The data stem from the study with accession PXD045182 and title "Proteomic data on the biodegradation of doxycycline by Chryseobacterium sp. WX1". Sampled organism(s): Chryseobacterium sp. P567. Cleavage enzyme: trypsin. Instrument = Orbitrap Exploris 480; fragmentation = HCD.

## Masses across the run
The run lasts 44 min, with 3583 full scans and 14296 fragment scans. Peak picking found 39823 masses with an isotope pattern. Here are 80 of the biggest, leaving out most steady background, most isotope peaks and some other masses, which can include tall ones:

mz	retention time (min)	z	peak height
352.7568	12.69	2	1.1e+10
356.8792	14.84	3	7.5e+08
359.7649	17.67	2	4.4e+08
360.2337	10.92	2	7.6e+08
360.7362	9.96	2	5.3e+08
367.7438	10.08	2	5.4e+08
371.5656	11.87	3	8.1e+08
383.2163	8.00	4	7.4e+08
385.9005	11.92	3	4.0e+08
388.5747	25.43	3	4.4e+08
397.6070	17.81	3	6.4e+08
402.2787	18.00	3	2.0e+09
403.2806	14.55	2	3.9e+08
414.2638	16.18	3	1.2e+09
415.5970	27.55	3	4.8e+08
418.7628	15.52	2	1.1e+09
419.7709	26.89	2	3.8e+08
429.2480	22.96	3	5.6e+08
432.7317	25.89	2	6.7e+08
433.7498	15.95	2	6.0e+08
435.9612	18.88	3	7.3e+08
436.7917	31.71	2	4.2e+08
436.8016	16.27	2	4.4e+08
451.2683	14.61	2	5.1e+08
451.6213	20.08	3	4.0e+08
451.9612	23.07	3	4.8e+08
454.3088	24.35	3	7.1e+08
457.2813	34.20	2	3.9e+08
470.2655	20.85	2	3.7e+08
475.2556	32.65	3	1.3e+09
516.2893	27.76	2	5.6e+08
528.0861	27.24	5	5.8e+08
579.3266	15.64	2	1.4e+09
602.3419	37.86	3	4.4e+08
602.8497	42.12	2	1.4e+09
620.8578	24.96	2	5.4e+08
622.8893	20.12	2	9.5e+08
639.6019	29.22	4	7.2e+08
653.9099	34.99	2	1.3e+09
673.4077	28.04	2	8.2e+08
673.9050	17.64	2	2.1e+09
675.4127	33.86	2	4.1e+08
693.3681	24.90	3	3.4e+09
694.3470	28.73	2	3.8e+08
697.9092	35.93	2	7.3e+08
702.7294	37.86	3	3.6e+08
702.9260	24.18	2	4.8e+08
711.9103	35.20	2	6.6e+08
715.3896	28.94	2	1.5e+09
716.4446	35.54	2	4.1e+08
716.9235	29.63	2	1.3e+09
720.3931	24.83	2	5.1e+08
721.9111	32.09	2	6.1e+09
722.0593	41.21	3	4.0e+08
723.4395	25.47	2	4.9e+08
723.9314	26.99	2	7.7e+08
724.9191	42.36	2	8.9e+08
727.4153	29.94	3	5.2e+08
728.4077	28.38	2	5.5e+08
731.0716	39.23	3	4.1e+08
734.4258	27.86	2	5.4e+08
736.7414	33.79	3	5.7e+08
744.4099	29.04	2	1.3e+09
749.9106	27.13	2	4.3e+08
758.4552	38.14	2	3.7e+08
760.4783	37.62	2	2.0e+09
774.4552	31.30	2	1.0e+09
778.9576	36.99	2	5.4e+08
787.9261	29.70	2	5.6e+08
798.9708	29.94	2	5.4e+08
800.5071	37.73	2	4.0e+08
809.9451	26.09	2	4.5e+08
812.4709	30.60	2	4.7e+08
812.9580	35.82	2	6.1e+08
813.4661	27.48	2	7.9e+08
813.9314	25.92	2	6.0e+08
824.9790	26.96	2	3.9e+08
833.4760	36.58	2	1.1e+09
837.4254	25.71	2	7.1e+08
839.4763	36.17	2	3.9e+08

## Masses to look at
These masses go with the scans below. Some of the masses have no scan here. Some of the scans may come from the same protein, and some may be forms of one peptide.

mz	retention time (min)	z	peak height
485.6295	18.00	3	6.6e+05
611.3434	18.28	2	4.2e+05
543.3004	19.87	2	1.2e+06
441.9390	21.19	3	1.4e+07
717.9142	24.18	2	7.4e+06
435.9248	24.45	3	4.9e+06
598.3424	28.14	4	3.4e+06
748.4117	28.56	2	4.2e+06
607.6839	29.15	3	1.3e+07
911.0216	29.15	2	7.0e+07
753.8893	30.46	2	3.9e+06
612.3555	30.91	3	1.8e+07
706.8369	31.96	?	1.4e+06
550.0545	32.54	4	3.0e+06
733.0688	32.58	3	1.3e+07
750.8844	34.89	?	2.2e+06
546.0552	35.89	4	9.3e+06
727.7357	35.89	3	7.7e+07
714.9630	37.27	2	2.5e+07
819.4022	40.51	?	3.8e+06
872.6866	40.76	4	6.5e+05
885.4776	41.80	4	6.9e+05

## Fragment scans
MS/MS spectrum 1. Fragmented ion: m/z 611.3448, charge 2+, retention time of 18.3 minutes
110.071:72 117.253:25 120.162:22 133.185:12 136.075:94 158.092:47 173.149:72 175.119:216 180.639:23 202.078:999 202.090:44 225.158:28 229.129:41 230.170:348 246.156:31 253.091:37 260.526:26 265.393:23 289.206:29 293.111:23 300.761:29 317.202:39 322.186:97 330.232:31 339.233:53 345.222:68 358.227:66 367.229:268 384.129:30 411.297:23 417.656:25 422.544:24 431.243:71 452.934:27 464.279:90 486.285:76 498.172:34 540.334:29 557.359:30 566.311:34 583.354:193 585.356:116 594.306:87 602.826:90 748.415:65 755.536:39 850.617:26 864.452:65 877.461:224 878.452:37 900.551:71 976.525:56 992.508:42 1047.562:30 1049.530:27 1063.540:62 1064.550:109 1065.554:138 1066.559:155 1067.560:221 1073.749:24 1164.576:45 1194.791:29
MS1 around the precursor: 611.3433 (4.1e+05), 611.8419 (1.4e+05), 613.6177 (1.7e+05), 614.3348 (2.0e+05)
Proposed peptide: (+229.16)-QQVYEVAR
Match confidence: very strong
What each peak is: 230.17 (intact tag), 877.46 (b5), 175.12 (y1), 585.36 (b3), 136.08 (imm(Y)), 602.83 (prec-NH3++), 486.29 (b2), 345.22 (y3), 358.23 (b1), 748.42 (b4), 864.45 (y7), 976.53 (b6), 158.09 (y1-NH3), 229.13 (y2-NH3), 246.16 (y2), 330.23 (a1), 1047.56 (b7), 557.36 (a3)

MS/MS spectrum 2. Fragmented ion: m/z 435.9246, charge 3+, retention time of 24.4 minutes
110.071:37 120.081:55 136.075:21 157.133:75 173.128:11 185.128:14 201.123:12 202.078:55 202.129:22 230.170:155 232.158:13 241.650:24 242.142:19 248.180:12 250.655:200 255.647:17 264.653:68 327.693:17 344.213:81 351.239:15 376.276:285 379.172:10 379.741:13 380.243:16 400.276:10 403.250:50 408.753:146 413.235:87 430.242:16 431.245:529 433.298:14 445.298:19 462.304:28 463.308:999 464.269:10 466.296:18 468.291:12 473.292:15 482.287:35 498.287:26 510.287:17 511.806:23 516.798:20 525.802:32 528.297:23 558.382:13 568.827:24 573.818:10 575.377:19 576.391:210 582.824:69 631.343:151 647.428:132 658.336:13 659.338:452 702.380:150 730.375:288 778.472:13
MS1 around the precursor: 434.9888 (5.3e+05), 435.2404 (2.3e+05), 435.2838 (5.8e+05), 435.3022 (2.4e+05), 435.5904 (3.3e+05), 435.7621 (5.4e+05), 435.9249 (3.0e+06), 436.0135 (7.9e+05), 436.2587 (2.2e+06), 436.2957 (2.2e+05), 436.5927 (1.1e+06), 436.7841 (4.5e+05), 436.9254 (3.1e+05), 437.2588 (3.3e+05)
Proposed peptide: (+229.16)-NSPMAISK(+229.16)
Match confidence: very strong
What each peak is: 463.31 (y2), 431.25 (b2), 659.34 (b4), 730.38 (b5), 376.28 (y1), 576.39 (y3), 230.17 (intact tag), 631.34 (a4), 702.38 (a5), 647.43 (y4), 413.24 (b2-H2O), 344.21 (b1), 157.13 (AI-CO internal), 403.25 (a2), 528.30 (b3), 445.30 (y2-H2O), 510.29 (b3-H2O), 185.13 (AI internal), 232.16 (y2++), 778.47 (y5), 558.38 (y3-H2O), 201.12 (IS internal), 173.13 (IS-CO internal)

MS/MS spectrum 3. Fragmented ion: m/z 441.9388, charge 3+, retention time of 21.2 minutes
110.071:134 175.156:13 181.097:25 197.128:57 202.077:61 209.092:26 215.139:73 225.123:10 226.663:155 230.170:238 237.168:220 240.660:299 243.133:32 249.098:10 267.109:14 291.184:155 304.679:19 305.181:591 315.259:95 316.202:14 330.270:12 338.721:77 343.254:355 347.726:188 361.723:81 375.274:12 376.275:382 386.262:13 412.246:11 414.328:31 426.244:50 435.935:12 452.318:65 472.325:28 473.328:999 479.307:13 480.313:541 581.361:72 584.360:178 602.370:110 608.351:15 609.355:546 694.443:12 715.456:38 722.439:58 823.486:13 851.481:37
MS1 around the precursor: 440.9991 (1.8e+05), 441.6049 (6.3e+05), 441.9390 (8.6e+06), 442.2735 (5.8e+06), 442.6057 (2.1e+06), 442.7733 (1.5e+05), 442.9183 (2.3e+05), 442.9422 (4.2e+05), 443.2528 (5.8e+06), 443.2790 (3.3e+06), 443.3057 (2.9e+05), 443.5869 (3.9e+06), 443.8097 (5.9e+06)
Proposed peptide: (+229.16)-IHEIEPK(+229.16)
Match confidence: very strong
What each peak is: 473.33 (y2), 305.18 (b3++), 609.36 (b3), 480.31 (b2), 376.28 (y1), 343.25 (b1), 240.66 (b2++), 230.17 (intact tag), 237.17 (y2++), 584.36 (y3-H2O), 110.07 (imm(H)), 602.37 (y3), 315.26 (a1), 361.72 (b4++), 215.14 (EI-CO internal), 581.36 (a3), 452.32 (a2), 722.44 (b4), 426.24 (b5++), 715.46 (y4), 851.48 (b5), 243.13 (EI internal), 267.11 (HE internal), 823.49 (a5), 435.94 (prec-H2O+++), 694.44 (a4), 249.10 (HE-H2O internal), 225.12 (EI-H2O internal)

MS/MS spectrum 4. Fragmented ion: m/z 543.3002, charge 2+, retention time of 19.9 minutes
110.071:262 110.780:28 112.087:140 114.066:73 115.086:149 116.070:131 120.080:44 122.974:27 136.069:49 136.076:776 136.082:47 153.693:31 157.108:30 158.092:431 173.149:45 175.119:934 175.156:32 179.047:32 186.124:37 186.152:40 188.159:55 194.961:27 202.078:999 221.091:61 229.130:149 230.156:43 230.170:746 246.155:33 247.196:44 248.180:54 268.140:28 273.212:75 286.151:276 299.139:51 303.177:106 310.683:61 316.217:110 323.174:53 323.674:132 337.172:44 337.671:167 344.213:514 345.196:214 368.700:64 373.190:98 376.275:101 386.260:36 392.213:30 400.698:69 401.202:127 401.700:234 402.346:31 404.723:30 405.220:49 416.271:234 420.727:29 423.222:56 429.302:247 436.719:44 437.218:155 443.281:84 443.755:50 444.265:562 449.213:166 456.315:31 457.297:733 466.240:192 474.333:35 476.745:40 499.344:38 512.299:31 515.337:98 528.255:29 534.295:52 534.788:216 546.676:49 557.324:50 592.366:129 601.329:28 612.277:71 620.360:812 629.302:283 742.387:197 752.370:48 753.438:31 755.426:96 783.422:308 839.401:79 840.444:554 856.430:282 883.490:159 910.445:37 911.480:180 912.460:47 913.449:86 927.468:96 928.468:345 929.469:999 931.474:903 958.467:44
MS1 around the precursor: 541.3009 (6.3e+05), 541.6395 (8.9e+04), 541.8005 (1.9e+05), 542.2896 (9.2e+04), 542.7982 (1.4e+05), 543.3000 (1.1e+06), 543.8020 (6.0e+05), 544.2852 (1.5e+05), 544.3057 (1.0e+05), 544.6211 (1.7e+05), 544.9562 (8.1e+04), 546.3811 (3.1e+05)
Proposed peptide: (+229.16)-NLYYGAR
Match confidence: strong
What each peak is: 175.12 (y1), 620.36 (b3), 136.08 (imm(Y)), 230.17 (intact tag), 457.30 (b2), 840.44 (b5), 344.21 (b1), 158.09 (y1-NH3), 783.42 (b4), 629.30 (y5), 286.15 (y3-NH3), 429.30 (a2), 534.79 (prec-NH3++), 742.39 (y6), 466.24 (y4), 911.48 (b6), 449.21 (y4-NH3), 883.49 (a6), 229.13 (y2-NH3), 112.09 (imm(R-NH3)), 592.37 (a3), 316.22 (a1), 303.18 (y3), 755.43 (a4), 612.28 (y5-NH3), 221.09 (YG internal), 534.30 (prec-H2O++), 246.16 (y2), 157.11 (y1-H2O)

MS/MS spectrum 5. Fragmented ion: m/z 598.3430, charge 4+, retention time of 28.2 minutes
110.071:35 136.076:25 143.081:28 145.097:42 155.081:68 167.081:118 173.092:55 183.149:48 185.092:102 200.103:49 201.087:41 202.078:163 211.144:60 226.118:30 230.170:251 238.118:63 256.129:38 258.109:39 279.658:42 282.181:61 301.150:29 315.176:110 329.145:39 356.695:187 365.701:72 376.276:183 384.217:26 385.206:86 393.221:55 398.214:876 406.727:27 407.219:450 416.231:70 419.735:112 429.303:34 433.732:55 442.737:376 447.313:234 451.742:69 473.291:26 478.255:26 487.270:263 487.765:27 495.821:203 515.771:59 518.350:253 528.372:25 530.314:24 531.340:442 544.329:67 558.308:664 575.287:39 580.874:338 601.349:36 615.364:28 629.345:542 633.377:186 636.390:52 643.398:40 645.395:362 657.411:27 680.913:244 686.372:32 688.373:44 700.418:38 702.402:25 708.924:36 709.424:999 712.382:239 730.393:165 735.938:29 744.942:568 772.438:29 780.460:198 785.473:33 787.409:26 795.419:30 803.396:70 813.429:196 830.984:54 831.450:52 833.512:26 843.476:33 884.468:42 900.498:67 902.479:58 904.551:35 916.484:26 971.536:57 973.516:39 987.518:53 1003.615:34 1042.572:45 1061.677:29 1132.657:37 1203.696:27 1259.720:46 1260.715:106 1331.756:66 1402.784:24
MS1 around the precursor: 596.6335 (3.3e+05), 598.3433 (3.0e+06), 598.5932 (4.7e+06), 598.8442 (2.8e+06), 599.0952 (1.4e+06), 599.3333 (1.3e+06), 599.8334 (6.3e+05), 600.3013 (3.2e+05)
Proposed peptide: (+229.16)-DAAAATTAAGAEVAK(+229.16)DAAK(+229.16)
Match confidence: very strong
What each peak is: 709.42 (y10++), 558.31 (b4), 744.94 (y11++), 629.35 (b5), 531.34 (y6++), 645.40 (y8++), 580.87 (y7++), 487.27 (b3), 518.35 (y3), 230.17 (intact tag), 680.91 (y9++), 712.38 (b6-H2O), 447.31 (y2), 495.82 (y5++), 780.46 (y12++), 813.43 (b7-H2O), 633.38 (y4), 376.28 (y1), 730.39 (b6), 416.23 (b2), 155.08 (AT-H2O internal), 544.33 (AK(+229.16)D internal), 902.48 (b8), 173.09 (AT internal), 830.98 (y13++), 636.39 (y8-H2O++), 200.10 (AAG internal), 145.10 (AT-CO internal), 884.47 (b8-H2O), 201.09 (AE internal), 643.40 (VAK(+229.16)D internal), 258.11 (GAE internal), 329.15 (AGAE internal), 973.52 (b9), 700.42 (y10-H2O++), 601.35 (a5), 429.30 (y2-H2O), 735.94 (y11-H2O++), 1061.68 (y6), 301.15 (TAAG internal), 615.36 (y4-H2O), 143.08 (AA internal), 657.41 (EVAK(+229.16) internal), 473.29 (K(+229.16)D internal), 528.37 (VAK(+229.16) internal), 702.40 (a6), 530.31 (a4)

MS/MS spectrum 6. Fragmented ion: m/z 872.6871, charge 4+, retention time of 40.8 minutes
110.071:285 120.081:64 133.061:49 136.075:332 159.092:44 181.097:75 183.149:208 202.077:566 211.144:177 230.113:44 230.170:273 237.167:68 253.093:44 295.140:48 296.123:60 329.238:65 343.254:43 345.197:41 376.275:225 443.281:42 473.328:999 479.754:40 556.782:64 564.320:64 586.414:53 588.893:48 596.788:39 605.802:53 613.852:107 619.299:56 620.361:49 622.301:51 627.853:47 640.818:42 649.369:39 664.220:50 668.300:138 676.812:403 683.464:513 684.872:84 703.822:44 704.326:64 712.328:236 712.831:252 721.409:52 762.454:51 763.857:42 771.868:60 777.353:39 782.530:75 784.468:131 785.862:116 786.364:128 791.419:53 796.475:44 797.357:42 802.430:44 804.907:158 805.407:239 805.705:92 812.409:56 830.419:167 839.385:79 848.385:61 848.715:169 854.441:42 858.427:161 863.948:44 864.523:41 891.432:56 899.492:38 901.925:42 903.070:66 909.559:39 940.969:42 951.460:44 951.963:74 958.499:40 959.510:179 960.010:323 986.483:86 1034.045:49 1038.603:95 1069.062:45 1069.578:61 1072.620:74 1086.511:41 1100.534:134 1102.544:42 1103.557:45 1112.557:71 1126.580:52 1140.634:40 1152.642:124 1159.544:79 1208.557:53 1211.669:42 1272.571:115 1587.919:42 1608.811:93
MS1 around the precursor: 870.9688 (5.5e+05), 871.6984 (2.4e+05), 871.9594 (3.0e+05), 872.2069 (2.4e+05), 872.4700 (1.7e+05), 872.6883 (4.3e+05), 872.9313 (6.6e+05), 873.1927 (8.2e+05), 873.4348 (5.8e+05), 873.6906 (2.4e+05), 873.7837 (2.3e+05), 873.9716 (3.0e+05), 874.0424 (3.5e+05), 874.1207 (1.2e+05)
Proposed peptide: (+229.16)-VNWNDQNHDAFPLVPGDDQEYVPLPK(+229.16) plus a sodium ion in place of a proton (+21.982 Da), site not determined
Match confidence: strong
What each peak is: 473.33 (y2), 683.46 (y4), 676.81 (b9++), 136.08 (imm(Y)), 960.01 (y15++ isotope), 110.07 (imm(H)), 230.17 (intact tag), 712.83 (b10++ isotope), 805.41 (y12++ isotope), 712.33 (b10++), 376.28 (y1), 183.15 (PL-CO internal), 959.51 (y15++), 211.14 (PL internal), 858.43 (b5), 804.91 (y12++), 668.30 (b9-NH3++), 1100.53 (b7), 786.36 (b11++ isotope), 785.86 (b11++), 1608.81 (y12), 986.48 (b6), 782.53 (y5), 237.17 (y2++), 329.24 (b1), 120.08 (imm(F)), 704.33 (b10-NH3++ isotope), 619.30 (b8++), 586.41 (y3), 664.22 (PGDD(+21.98)QE internal), 253.09 (HD internal), 159.09 (imm(W)), 703.82 (b10-NH3++), 854.44 (y13++), 443.28 (b2), 958.50 (a6), 777.35 (b11-NH3++)

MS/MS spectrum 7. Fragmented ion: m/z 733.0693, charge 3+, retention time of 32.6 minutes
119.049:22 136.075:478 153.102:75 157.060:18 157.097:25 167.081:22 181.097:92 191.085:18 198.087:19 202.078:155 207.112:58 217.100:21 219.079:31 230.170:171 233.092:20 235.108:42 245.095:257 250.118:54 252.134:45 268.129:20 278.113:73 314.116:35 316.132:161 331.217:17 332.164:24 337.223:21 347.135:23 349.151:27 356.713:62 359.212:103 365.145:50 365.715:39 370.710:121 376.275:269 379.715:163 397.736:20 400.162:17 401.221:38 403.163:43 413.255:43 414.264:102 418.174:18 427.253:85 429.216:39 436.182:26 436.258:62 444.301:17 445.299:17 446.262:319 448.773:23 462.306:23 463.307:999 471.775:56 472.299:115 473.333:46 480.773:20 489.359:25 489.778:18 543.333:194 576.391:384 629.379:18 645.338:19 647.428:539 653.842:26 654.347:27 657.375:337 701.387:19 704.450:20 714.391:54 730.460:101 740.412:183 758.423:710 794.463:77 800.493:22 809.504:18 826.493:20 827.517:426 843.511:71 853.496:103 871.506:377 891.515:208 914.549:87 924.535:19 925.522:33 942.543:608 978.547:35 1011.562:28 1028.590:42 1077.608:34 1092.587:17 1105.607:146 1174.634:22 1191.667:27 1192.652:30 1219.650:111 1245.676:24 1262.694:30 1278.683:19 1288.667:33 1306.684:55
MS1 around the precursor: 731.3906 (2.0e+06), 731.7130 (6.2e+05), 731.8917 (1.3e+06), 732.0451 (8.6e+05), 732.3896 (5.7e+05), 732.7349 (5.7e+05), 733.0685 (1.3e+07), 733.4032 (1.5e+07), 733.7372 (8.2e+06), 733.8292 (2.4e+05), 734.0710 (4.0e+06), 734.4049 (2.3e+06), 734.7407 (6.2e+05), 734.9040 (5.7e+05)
Relative to scan 2, this peptide measures about 891.43 Da heavier. Shared peaks include that scan's y1, y2, y3 and y4.
Proposed peptide: (+229.16)-ELANTIAYNSPM(+15.99)AISK(+229.16)
Match confidence: very strong
What each peak is: 463.31 (y2), 758.42 (b5), 942.54 (b7), 647.43 (y4), 136.08 (imm(Y)), 827.52 (y6-CH4SO), 576.39 (y3), 871.51 (b6), 657.38 (b4), 446.26 (y6++), 376.28 (y1), 245.10 (PM(+15.99) internal), 891.52 (y6), 543.33 (b3), 740.41 (b5-H2O), 230.17 (intact tag), 316.13 (PM(+15.99)A internal), 1105.61 (b8), 472.30 (b2), 1219.65 (b9), 853.50 (b6-H2O), 359.21 (b1), 414.26 (y6-CH4SO++), 730.46 (y5-CH4SO), 914.55 (a7), 794.46 (y5), 278.11 (YN internal), 843.51 (a6), 207.11 (AY-CO internal), 1306.68 (b10), 250.12 (YN-CO internal), 365.15 (YNS internal), 403.16 (SPM(+15.99)A internal), 235.11 (AY internal), 1028.59 (y8-CH4SO), 429.22 (PM(+15.99)AI internal), 978.55 (y7), 1077.61 (a8), 925.52 (b7-NH3), 1288.67 (b10-H2O), 219.08 (M(+15.99)A internal), 1262.69 (y10-CH4SO), 349.15 (AYN internal), 436.18 (AYNS internal), 332.16 (M(+15.99)AI internal), 347.14 (YNS-H2O internal), 217.10 (PM(+15.99)-CO internal), 480.77 (y7-H2O++), 397.74 (y5++), 1278.68 (a10), 924.54 (b7-H2O), 629.38 (a4), 191.09 (M(+15.99)A-CO internal), 489.78 (y7++), 331.22 (a1), 1092.59 (y8), 445.30 (y2-H2O), 444.30 (a2)

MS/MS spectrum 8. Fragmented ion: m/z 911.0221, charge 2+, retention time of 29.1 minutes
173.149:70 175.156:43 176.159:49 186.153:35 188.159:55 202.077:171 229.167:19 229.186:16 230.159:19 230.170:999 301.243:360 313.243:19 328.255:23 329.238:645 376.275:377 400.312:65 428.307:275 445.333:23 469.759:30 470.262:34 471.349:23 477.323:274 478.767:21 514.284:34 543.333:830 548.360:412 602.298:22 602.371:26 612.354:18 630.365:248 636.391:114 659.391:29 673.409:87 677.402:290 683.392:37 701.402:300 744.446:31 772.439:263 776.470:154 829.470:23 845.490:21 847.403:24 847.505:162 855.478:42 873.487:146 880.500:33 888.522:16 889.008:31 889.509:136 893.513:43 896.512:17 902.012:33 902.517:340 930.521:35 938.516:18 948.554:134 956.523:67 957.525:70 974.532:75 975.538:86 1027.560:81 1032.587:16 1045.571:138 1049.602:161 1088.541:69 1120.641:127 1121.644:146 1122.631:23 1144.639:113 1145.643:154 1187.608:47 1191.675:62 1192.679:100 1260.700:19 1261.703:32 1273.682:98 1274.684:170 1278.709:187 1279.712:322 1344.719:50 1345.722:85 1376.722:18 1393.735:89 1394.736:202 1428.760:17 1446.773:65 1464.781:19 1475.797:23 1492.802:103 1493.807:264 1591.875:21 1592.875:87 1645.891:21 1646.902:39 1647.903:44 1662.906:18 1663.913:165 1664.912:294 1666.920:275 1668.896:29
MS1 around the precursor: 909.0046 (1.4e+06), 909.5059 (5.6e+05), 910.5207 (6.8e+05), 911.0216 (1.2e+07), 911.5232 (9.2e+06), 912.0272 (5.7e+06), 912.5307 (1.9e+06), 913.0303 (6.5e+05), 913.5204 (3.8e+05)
Proposed peptide: (+229.16)-VVDSAATTAVEATK(+229.16)
Match confidence: very strong
What each peak is: 230.17 (intact tag), 543.33 (b3), 329.24 (b1), 548.36 (y3), 376.28 (y1), 301.24 (a1), 701.40 (b5), 677.40 (y4), 428.31 (b2), 477.32 (y2), 772.44 (b6), 630.37 (b4), 1278.71 (y11), 847.51 (y6), 1049.60 (y8), 776.47 (y5), 1145.64 (b10 isotope), 873.49 (b7), 1121.64 (y9 isotope), 1045.57 (b9), 948.55 (y7), 1120.64 (y9), 1144.64 (b10), 1492.80 (y13), 1273.68 (b11), 1393.74 (y12), 673.41 (a5), 975.54 (b8 isotope), 1027.56 (b9-H2O), 974.53 (b8), 957.53 (b8-H2O isotope), 956.52 (b8-H2O), 400.31 (a2), 1191.68 (y10), 1344.72 (b12), 855.48 (b7-H2O), 683.39 (b5-H2O), 902.01 (prec-H2O++), 744.45 (a6), 659.39 (y4-H2O), 602.37 (a4), 845.49 (a7), 1260.70 (y11-H2O), 612.35 (b4-H2O)

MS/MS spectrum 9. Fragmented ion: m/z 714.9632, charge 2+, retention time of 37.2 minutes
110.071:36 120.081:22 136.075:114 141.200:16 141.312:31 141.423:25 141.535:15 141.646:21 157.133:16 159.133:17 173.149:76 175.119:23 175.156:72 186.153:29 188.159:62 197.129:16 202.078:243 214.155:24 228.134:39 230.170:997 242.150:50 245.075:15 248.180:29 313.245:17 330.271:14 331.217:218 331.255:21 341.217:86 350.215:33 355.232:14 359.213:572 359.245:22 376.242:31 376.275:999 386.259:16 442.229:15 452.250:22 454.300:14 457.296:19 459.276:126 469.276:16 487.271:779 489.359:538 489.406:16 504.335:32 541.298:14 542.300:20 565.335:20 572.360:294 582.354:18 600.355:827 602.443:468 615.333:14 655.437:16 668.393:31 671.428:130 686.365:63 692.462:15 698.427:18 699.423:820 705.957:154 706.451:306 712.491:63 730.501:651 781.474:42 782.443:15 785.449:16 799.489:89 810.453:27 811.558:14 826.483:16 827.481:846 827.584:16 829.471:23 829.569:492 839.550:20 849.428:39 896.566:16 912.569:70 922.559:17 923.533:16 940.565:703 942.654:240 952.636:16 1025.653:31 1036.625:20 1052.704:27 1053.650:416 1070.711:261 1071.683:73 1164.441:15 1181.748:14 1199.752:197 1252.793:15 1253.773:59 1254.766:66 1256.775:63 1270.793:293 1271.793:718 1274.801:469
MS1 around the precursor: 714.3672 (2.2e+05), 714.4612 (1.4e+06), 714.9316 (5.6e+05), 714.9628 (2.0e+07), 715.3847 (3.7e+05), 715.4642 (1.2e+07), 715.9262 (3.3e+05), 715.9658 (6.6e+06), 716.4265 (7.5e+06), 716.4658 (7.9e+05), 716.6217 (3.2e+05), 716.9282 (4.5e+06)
Proposed peptide: (+229.16)-EQLVQLIK(+229.16)
Match confidence: strong
What each peak is: 376.28 (y1), 230.17 (intact tag), 827.48 (b5), 600.36 (b3), 699.42 (b4), 487.27 (b2), 940.57 (b6), 730.50 (y4), 359.21 (b1), 489.36 (y2), 829.57 (y5), 602.44 (y3), 1053.65 (b7), 706.45 (prec-NH3++), 572.36 (a3), 1070.71 (y7), 942.65 (y6), 331.22 (a1), 705.96 (prec-H2O++), 671.43 (a4), 459.28 (a2), 799.49 (a5), 341.22 (QLV internal), 912.57 (a6), 712.49 (y4-H2O), 242.15 (QL internal), 228.13 (VQ internal), 1025.65 (a7), 810.45 (b5-NH3), 214.16 (QL-CO internal), 359.25 (y1-NH3), 1036.63 (b7-NH3), 922.56 (b6-H2O), 469.28 (QLVQ internal), 923.53 (b6-NH3), 355.23 (QLI internal), 454.30 (LVQL internal)

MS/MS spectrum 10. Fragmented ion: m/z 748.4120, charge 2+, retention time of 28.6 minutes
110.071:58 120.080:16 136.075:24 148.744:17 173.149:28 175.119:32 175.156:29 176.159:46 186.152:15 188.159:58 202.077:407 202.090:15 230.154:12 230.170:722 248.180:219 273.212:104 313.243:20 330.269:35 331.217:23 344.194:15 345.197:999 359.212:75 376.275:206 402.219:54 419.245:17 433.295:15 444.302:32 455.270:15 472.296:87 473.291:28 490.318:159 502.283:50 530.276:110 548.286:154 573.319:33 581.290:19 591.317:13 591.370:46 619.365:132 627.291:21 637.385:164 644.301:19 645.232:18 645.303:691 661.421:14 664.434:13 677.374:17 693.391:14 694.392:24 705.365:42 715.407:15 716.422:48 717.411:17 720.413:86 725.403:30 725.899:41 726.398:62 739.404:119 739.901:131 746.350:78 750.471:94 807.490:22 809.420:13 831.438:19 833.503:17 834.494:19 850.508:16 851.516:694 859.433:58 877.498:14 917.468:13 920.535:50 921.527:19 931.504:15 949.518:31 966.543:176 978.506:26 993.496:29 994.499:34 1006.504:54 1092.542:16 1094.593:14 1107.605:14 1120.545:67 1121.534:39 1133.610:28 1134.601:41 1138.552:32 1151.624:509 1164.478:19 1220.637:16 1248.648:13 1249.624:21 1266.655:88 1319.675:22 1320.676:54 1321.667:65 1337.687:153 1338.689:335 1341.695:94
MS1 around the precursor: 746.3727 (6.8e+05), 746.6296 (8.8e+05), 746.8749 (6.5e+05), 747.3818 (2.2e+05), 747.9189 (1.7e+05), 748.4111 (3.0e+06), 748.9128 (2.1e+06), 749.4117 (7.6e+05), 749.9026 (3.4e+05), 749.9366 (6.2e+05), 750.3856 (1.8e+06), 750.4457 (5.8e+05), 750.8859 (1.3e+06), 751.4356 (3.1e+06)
Proposed peptide: (+229.16)-N(+0.98)GQN(+0.98)TLFNK(+229.16)
Match confidence: very strong
What each peak is: 345.20 (b1), 230.17 (intact tag), 851.52 (y5), 645.30 (b4), 1151.62 (y8), 376.28 (y1), 966.54 (y6), 637.39 (y3), 490.32 (y2), 739.90 (prec-NH3++), 739.40 (prec-H2O++), 530.28 (b3), 750.47 (y4), 746.35 (b5), 1120.55 (b8), 859.43 (b6), 1006.50 (b7), 402.22 (b2), 502.28 (a3), 1134.60 (y8-NH3), 949.52 (y6-NH3), 1133.61 (y8-H2O), 473.29 (y2-NH3), 978.51 (a7), 627.29 (b4-H2O), 834.49 (y5-NH3), 831.44 (a6), 833.50 (y5-H2O), 120.08 (imm(F)), 1094.59 (y7)

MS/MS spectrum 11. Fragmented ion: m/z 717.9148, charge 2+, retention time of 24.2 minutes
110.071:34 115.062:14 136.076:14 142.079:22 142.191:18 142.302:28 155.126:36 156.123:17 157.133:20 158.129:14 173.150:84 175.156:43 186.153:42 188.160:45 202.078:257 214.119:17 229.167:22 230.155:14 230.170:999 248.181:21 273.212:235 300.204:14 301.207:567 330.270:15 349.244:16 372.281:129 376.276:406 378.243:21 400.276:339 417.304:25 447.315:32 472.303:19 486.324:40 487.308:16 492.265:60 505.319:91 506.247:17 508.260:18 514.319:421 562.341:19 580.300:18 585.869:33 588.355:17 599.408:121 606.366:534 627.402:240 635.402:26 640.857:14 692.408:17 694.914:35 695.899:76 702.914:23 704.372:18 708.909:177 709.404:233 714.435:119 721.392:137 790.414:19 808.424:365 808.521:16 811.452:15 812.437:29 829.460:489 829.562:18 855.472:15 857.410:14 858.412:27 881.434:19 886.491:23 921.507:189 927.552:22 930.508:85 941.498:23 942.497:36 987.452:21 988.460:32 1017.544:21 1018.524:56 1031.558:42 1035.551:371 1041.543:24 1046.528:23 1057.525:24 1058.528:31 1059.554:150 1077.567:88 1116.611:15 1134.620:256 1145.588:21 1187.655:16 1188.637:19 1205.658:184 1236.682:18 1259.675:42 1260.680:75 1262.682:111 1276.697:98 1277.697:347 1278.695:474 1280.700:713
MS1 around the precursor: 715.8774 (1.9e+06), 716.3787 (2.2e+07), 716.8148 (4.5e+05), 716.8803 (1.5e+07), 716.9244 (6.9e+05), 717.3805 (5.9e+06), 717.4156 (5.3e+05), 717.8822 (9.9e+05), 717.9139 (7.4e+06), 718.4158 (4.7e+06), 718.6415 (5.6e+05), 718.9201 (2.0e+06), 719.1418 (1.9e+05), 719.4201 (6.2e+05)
Proposed peptide: (+229.16)-AVNLSDTEK(+229.16)
Match confidence: very strong
What each peak is: 230.17 (intact tag), 301.21 (b1), 606.37 (y3), 829.46 (b6), 514.32 (b3), 376.28 (y1), 1035.55 (y7), 808.42 (y5), 400.28 (b2), 1134.62 (y8), 627.40 (b4), 273.21 (a1), 709.40 (prec-NH3++), 921.51 (y6), 708.91 (prec-H2O++), 1059.55 (b8), 721.39 (y4), 372.28 (a2), 599.41 (a4), 714.44 (b5), 505.32 (y2), 930.51 (b7), 1018.52 (y7-NH3), 1031.56 (a8), 486.32 (a3), 812.44 (b6-NH3), 1041.54 (b8-H2O), 1017.54 (y7-H2O), 790.41 (y5-H2O), 704.37 (y4-NH3), 588.36 (y3-H2O), 214.12 (VN internal), 487.31 (y2-H2O), 811.45 (b6-H2O), 1116.61 (y8-H2O)

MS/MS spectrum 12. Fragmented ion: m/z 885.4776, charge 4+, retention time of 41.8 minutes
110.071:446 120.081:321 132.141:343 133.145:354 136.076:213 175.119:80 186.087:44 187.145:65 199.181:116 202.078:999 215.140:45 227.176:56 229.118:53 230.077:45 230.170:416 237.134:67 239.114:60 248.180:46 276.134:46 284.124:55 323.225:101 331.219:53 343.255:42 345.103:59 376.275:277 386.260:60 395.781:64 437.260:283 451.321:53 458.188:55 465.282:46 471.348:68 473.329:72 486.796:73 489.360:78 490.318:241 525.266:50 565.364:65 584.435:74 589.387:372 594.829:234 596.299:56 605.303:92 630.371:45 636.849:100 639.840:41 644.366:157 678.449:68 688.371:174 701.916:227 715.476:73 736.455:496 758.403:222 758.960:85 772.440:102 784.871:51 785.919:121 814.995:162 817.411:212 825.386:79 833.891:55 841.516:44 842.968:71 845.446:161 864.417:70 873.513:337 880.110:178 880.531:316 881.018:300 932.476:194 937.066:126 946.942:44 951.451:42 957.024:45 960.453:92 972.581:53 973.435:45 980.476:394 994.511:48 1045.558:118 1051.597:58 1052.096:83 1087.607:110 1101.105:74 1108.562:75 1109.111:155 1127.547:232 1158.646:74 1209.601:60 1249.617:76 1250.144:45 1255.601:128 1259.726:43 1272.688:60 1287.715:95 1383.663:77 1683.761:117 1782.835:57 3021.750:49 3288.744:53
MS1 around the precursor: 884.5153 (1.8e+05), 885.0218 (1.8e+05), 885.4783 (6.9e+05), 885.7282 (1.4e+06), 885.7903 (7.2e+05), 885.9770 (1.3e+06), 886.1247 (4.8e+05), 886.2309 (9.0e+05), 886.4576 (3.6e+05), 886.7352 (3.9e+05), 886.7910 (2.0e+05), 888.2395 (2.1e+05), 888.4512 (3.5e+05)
Proposed peptide: IITHPNFNGNTLDNDIMLIK(+229.16)LSSPATLNSR
Match confidence: very strong
What each peak is: 110.07 (imm(H)), 230.17 (intact tag), 120.08 (imm(F)), 880.53 (y14++), 701.92 (y11++), 932.48 (y9), 815.00 (y13++), 845.45 (y8), 1109.11 (y18++), 937.07 (y15++), 1045.56 (y10), 199.18 (a2), 605.30 (b11++), 1052.10 (y17++ isotope), 175.12 (y1), 825.39 (b15-NH3++), 1108.56 (b10), 584.44 (LIK(+229.16) internal), 715.48 (MLIK(+229.16) internal), 1209.60 (b11), 345.10 (DND internal), 1051.60 (y17++), 596.30 (b11-H2O++), 227.18 (b2), 833.89 (b15++), 458.19 (LDND internal), 994.51 (b9), 465.28 (b4), 946.94 (b17-H2O++)

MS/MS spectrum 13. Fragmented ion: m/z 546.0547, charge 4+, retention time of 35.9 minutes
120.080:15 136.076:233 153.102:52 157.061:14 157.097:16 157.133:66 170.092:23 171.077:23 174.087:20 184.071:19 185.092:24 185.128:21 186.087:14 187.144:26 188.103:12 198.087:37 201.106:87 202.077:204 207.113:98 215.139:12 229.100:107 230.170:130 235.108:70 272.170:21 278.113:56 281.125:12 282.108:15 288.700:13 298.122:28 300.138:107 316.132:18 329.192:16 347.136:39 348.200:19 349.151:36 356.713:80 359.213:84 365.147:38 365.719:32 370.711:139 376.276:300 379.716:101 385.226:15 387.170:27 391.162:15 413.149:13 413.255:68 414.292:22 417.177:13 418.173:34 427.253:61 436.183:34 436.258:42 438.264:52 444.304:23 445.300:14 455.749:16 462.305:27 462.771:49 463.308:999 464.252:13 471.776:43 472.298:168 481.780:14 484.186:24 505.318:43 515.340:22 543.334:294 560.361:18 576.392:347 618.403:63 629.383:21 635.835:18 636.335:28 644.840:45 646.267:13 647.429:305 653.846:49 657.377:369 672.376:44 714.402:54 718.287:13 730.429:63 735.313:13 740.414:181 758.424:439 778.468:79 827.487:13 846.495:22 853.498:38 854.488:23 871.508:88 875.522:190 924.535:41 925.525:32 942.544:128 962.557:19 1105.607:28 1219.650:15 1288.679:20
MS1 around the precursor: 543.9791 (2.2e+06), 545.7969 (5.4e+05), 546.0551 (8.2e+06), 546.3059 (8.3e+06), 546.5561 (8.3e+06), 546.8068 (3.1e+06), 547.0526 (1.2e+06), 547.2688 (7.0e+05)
Against scan 7, the neutral mass is about 16.00 Da lighter. The peaks in common include that scan's b6, b7, b8, b9, y1, y2, y3 and y4. Shifted by that mass, divided by the ion's charge: scan 7's y5 to 778.47, y6 to 875.52, y6++ to 438.26, y7 to 962.56, y7++ to 481.78.
Proposed peptide: (+229.16)-ELANTIAYNSPMAISK(+229.16)
Match confidence: very strong
What each peak is: 463.31 (y2), 758.42 (b5), 657.38 (b4), 576.39 (y3), 647.43 (y4), 376.28 (y1), 543.33 (b3), 136.08 (imm(Y)), 875.52 (y6), 740.41 (b5-H2O), 472.30 (b2), 230.17 (intact tag), 942.54 (b7), 229.10 (PM internal), 300.14 (PMA internal), 207.11 (AY-CO internal), 871.51 (b6), 201.11 (PM-CO internal), 359.21 (b1), 778.47 (y5), 235.11 (AY internal), 157.13 (LA-CO internal), 730.43 (a5), 278.11 (YN internal), 438.26 (y6++), 924.54 (b7-H2O), 347.14 (YNS-H2O internal), 853.50 (b6-H2O), 365.15 (YNS internal), 349.15 (AYN internal), 436.18 (AYNS internal), 925.53 (b7-NH3), 298.12 (SPM-H2O internal), 1105.61 (b8), 387.17 (SPMA internal), 187.14 (TI-CO internal), 185.09 (SP internal), 854.49 (b6-NH3), 444.30 (a2), 515.34 (a3), 185.13 (LA internal), 629.38 (a4), 1288.68 (b10-H2O), 962.56 (y7), 316.13 (SPM internal), 157.10 (SP-CO internal), 1219.65 (b9), 445.30 (y2-H2O), 481.78 (y7++), 186.09 (AN internal), 288.70 (y3++), 215.14 (TI internal)

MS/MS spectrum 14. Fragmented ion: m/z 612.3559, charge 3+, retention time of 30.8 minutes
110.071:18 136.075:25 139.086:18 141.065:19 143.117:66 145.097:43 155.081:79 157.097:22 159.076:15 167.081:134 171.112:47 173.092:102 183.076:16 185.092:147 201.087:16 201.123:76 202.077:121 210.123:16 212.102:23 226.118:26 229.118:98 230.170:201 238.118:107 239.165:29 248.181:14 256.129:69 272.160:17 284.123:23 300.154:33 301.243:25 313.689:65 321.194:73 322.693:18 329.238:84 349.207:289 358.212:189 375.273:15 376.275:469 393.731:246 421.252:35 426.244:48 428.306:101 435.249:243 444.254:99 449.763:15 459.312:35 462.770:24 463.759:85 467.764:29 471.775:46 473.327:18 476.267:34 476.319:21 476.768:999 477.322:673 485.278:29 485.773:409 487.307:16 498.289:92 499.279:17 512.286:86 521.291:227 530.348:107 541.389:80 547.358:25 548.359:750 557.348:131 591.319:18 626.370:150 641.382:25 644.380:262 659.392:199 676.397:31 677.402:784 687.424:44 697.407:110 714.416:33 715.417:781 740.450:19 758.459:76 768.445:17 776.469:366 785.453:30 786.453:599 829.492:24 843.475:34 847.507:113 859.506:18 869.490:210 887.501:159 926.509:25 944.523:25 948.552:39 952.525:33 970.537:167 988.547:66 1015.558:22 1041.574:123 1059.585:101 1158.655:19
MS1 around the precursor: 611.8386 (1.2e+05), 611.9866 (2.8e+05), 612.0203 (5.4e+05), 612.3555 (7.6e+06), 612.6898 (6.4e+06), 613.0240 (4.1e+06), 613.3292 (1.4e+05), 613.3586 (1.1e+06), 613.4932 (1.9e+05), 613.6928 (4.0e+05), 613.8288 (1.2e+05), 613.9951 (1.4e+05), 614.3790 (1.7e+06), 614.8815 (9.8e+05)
Proposed peptide: unassigned

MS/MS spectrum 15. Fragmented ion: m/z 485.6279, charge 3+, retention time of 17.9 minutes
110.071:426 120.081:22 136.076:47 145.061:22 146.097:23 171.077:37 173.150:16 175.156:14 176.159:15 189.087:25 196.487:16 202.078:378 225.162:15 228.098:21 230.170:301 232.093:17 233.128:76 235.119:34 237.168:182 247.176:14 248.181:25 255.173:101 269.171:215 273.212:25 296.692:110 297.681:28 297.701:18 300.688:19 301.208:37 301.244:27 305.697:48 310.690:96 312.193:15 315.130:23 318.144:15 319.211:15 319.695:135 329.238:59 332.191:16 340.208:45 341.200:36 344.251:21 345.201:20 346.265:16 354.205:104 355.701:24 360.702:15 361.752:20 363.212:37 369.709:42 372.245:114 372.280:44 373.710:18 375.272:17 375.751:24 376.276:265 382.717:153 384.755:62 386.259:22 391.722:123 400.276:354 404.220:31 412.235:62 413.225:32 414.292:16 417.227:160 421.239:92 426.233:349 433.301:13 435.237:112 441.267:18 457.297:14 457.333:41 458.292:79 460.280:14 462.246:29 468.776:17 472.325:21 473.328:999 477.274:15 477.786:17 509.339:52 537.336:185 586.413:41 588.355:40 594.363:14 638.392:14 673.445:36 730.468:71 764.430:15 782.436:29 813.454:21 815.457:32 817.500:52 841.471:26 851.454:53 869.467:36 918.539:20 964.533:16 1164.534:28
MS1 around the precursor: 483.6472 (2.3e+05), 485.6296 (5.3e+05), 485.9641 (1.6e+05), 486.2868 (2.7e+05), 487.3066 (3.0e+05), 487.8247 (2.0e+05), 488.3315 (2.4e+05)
Proposed peptide: (+229.16)-VAHTSGSLPK(+229.16)
Match confidence: very strong
What each peak is: 473.33 (y2), 110.07 (imm(H)), 400.28 (b2), 426.23 (b7-H2O++), 230.17 (intact tag), 376.28 (y1), 269.17 (b3++), 537.34 (b3), 237.17 (y2++), 382.72 (b6-H2O++), 319.70 (b4++), 391.72 (b6++), 435.24 (b7++), 354.21 (b5-H2O++), 310.69 (b4-H2O++), 730.47 (y5), 329.24 (b1), 851.45 (b7-H2O), 817.50 (y6), 509.34 (a3), 372.28 (a2), 586.41 (y3), 363.21 (b5++), 171.08 (TS-H2O internal), 869.47 (b7), 673.45 (y4), 782.44 (b6), 301.24 (a1), 841.47 (a7), 189.09 (TS internal), 145.06 (SG internal), 918.54 (y7), 232.09 (SGS internal), 964.53 (b8-H2O), 764.43 (b6-H2O)

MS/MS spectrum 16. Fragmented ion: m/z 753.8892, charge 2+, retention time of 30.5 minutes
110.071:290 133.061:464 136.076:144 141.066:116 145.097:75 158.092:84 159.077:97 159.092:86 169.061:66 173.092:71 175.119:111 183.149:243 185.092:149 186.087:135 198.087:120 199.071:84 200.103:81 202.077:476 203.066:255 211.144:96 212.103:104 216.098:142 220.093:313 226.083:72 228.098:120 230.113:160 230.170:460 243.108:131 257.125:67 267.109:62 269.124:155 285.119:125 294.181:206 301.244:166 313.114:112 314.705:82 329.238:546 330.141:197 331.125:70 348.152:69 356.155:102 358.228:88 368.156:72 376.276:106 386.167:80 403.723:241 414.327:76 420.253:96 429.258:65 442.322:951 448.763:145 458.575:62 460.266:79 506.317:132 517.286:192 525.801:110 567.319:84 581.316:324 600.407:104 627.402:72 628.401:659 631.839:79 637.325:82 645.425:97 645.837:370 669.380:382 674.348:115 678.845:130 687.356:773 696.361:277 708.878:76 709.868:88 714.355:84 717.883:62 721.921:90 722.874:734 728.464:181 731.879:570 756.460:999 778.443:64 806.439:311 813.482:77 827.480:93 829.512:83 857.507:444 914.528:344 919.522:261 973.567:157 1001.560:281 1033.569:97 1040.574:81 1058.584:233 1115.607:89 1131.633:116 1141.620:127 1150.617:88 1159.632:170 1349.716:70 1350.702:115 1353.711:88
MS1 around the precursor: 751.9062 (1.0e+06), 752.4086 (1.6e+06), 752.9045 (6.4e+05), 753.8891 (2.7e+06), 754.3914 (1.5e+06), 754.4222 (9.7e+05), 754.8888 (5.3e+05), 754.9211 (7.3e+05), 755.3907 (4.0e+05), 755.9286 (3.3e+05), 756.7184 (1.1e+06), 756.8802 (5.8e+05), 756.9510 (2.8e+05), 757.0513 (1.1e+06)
Proposed peptide: unassigned

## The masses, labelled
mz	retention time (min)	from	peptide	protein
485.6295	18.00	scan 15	(+229.16)-VAHTSGSLPK(+229.16)	DUF2520 domain-containing protein (A0A411DS61)
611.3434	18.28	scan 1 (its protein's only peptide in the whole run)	(+229.16)-QQVYEVAR	MGMT family protein (A0A411DKD6) (rests on one peptide)
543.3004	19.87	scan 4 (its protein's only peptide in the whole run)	(+229.16)-NLYYGAR	Uncharacterized protein (A0A411DHM2) (rests on one peptide)
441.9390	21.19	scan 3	(+229.16)-IHEIEPK(+229.16)	DUF2520 domain-containing protein (A0A411DS61)
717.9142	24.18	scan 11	(+229.16)-AVNLSDTEK(+229.16)	Enoyl-CoA hydratase (A0A411DNW8)
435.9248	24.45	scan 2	(+229.16)-NSPMAISK(+229.16)	Enoyl-CoA hydratase (A0A411DNW8)
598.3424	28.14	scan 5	(+229.16)-DAAAATTAAGAEVAK(+229.16)DAAK(+229.16)	Uncharacterized protein (A0A411DNT3)
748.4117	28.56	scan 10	(+229.16)-N(+0.98)GQN(+0.98)TLFNK(+229.16)	Enoyl-CoA hydratase (A0A411DNW8)
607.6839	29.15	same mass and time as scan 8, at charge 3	(+229.16)-VVDSAATTAVEATK(+229.16)	Uncharacterized protein (A0A411DNT3)
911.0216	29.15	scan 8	(+229.16)-VVDSAATTAVEATK(+229.16)	Uncharacterized protein (A0A411DNT3)
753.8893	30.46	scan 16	unknown	-
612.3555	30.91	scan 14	unknown	-
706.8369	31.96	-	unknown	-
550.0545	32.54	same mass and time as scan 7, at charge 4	(+229.16)-ELANTIAYNSPM(+15.99)AISK(+229.16)	Enoyl-CoA hydratase (A0A411DNW8)
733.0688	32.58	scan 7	(+229.16)-ELANTIAYNSPM(+15.99)AISK(+229.16)	Enoyl-CoA hydratase (A0A411DNW8)
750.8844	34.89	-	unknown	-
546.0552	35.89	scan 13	(+229.16)-ELANTIAYNSPMAISK(+229.16)	Enoyl-CoA hydratase (A0A411DNW8)
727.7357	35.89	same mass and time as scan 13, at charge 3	(+229.16)-ELANTIAYNSPMAISK(+229.16)	Enoyl-CoA hydratase (A0A411DNW8)
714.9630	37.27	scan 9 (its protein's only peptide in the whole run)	(+229.16)-EQLVQLIK(+229.16)	AAA family ATPase (A0A411DLA8) (rests on one peptide)
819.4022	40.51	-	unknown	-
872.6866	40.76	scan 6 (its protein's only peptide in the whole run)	(+229.16)-VNWNDQNHDAFPLVPGDDQEYVPLPK(+229.16) with a sodium ion in place of a proton (+21.982 Da) (unlocalised)	Pirin family protein (A0AAD1DWT9) (rests on one peptide)
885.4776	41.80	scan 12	IITHPNFNGNTLDNDIMLIK(+229.16)LSSPATLNSR	Trypsin (P00761) of Sus scrofa, a contaminant

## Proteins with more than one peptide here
- Scans 2, 7, 10, 11 and 13: 4 peptides of Enoyl-CoA hydratase (EU348_13070, A0A411DNW8, Chryseobacterium indologenes). These scans cover residues 85-93, 195-210 and 214-222 of its 255 residues.
- Scans 3 and 15: 2 peptides of DUF2520 domain-containing protein (EU348_19215, A0A411DS61, Chryseobacterium indologenes). These scans cover residues 82-91 and 200-206 of its 249 residues.
- Scans 5 and 8: 2 peptides of Uncharacterized protein (EU348_12455, A0A411DNT3, Chryseobacterium indologenes). These scans cover residues 51-83 of its 109 residues.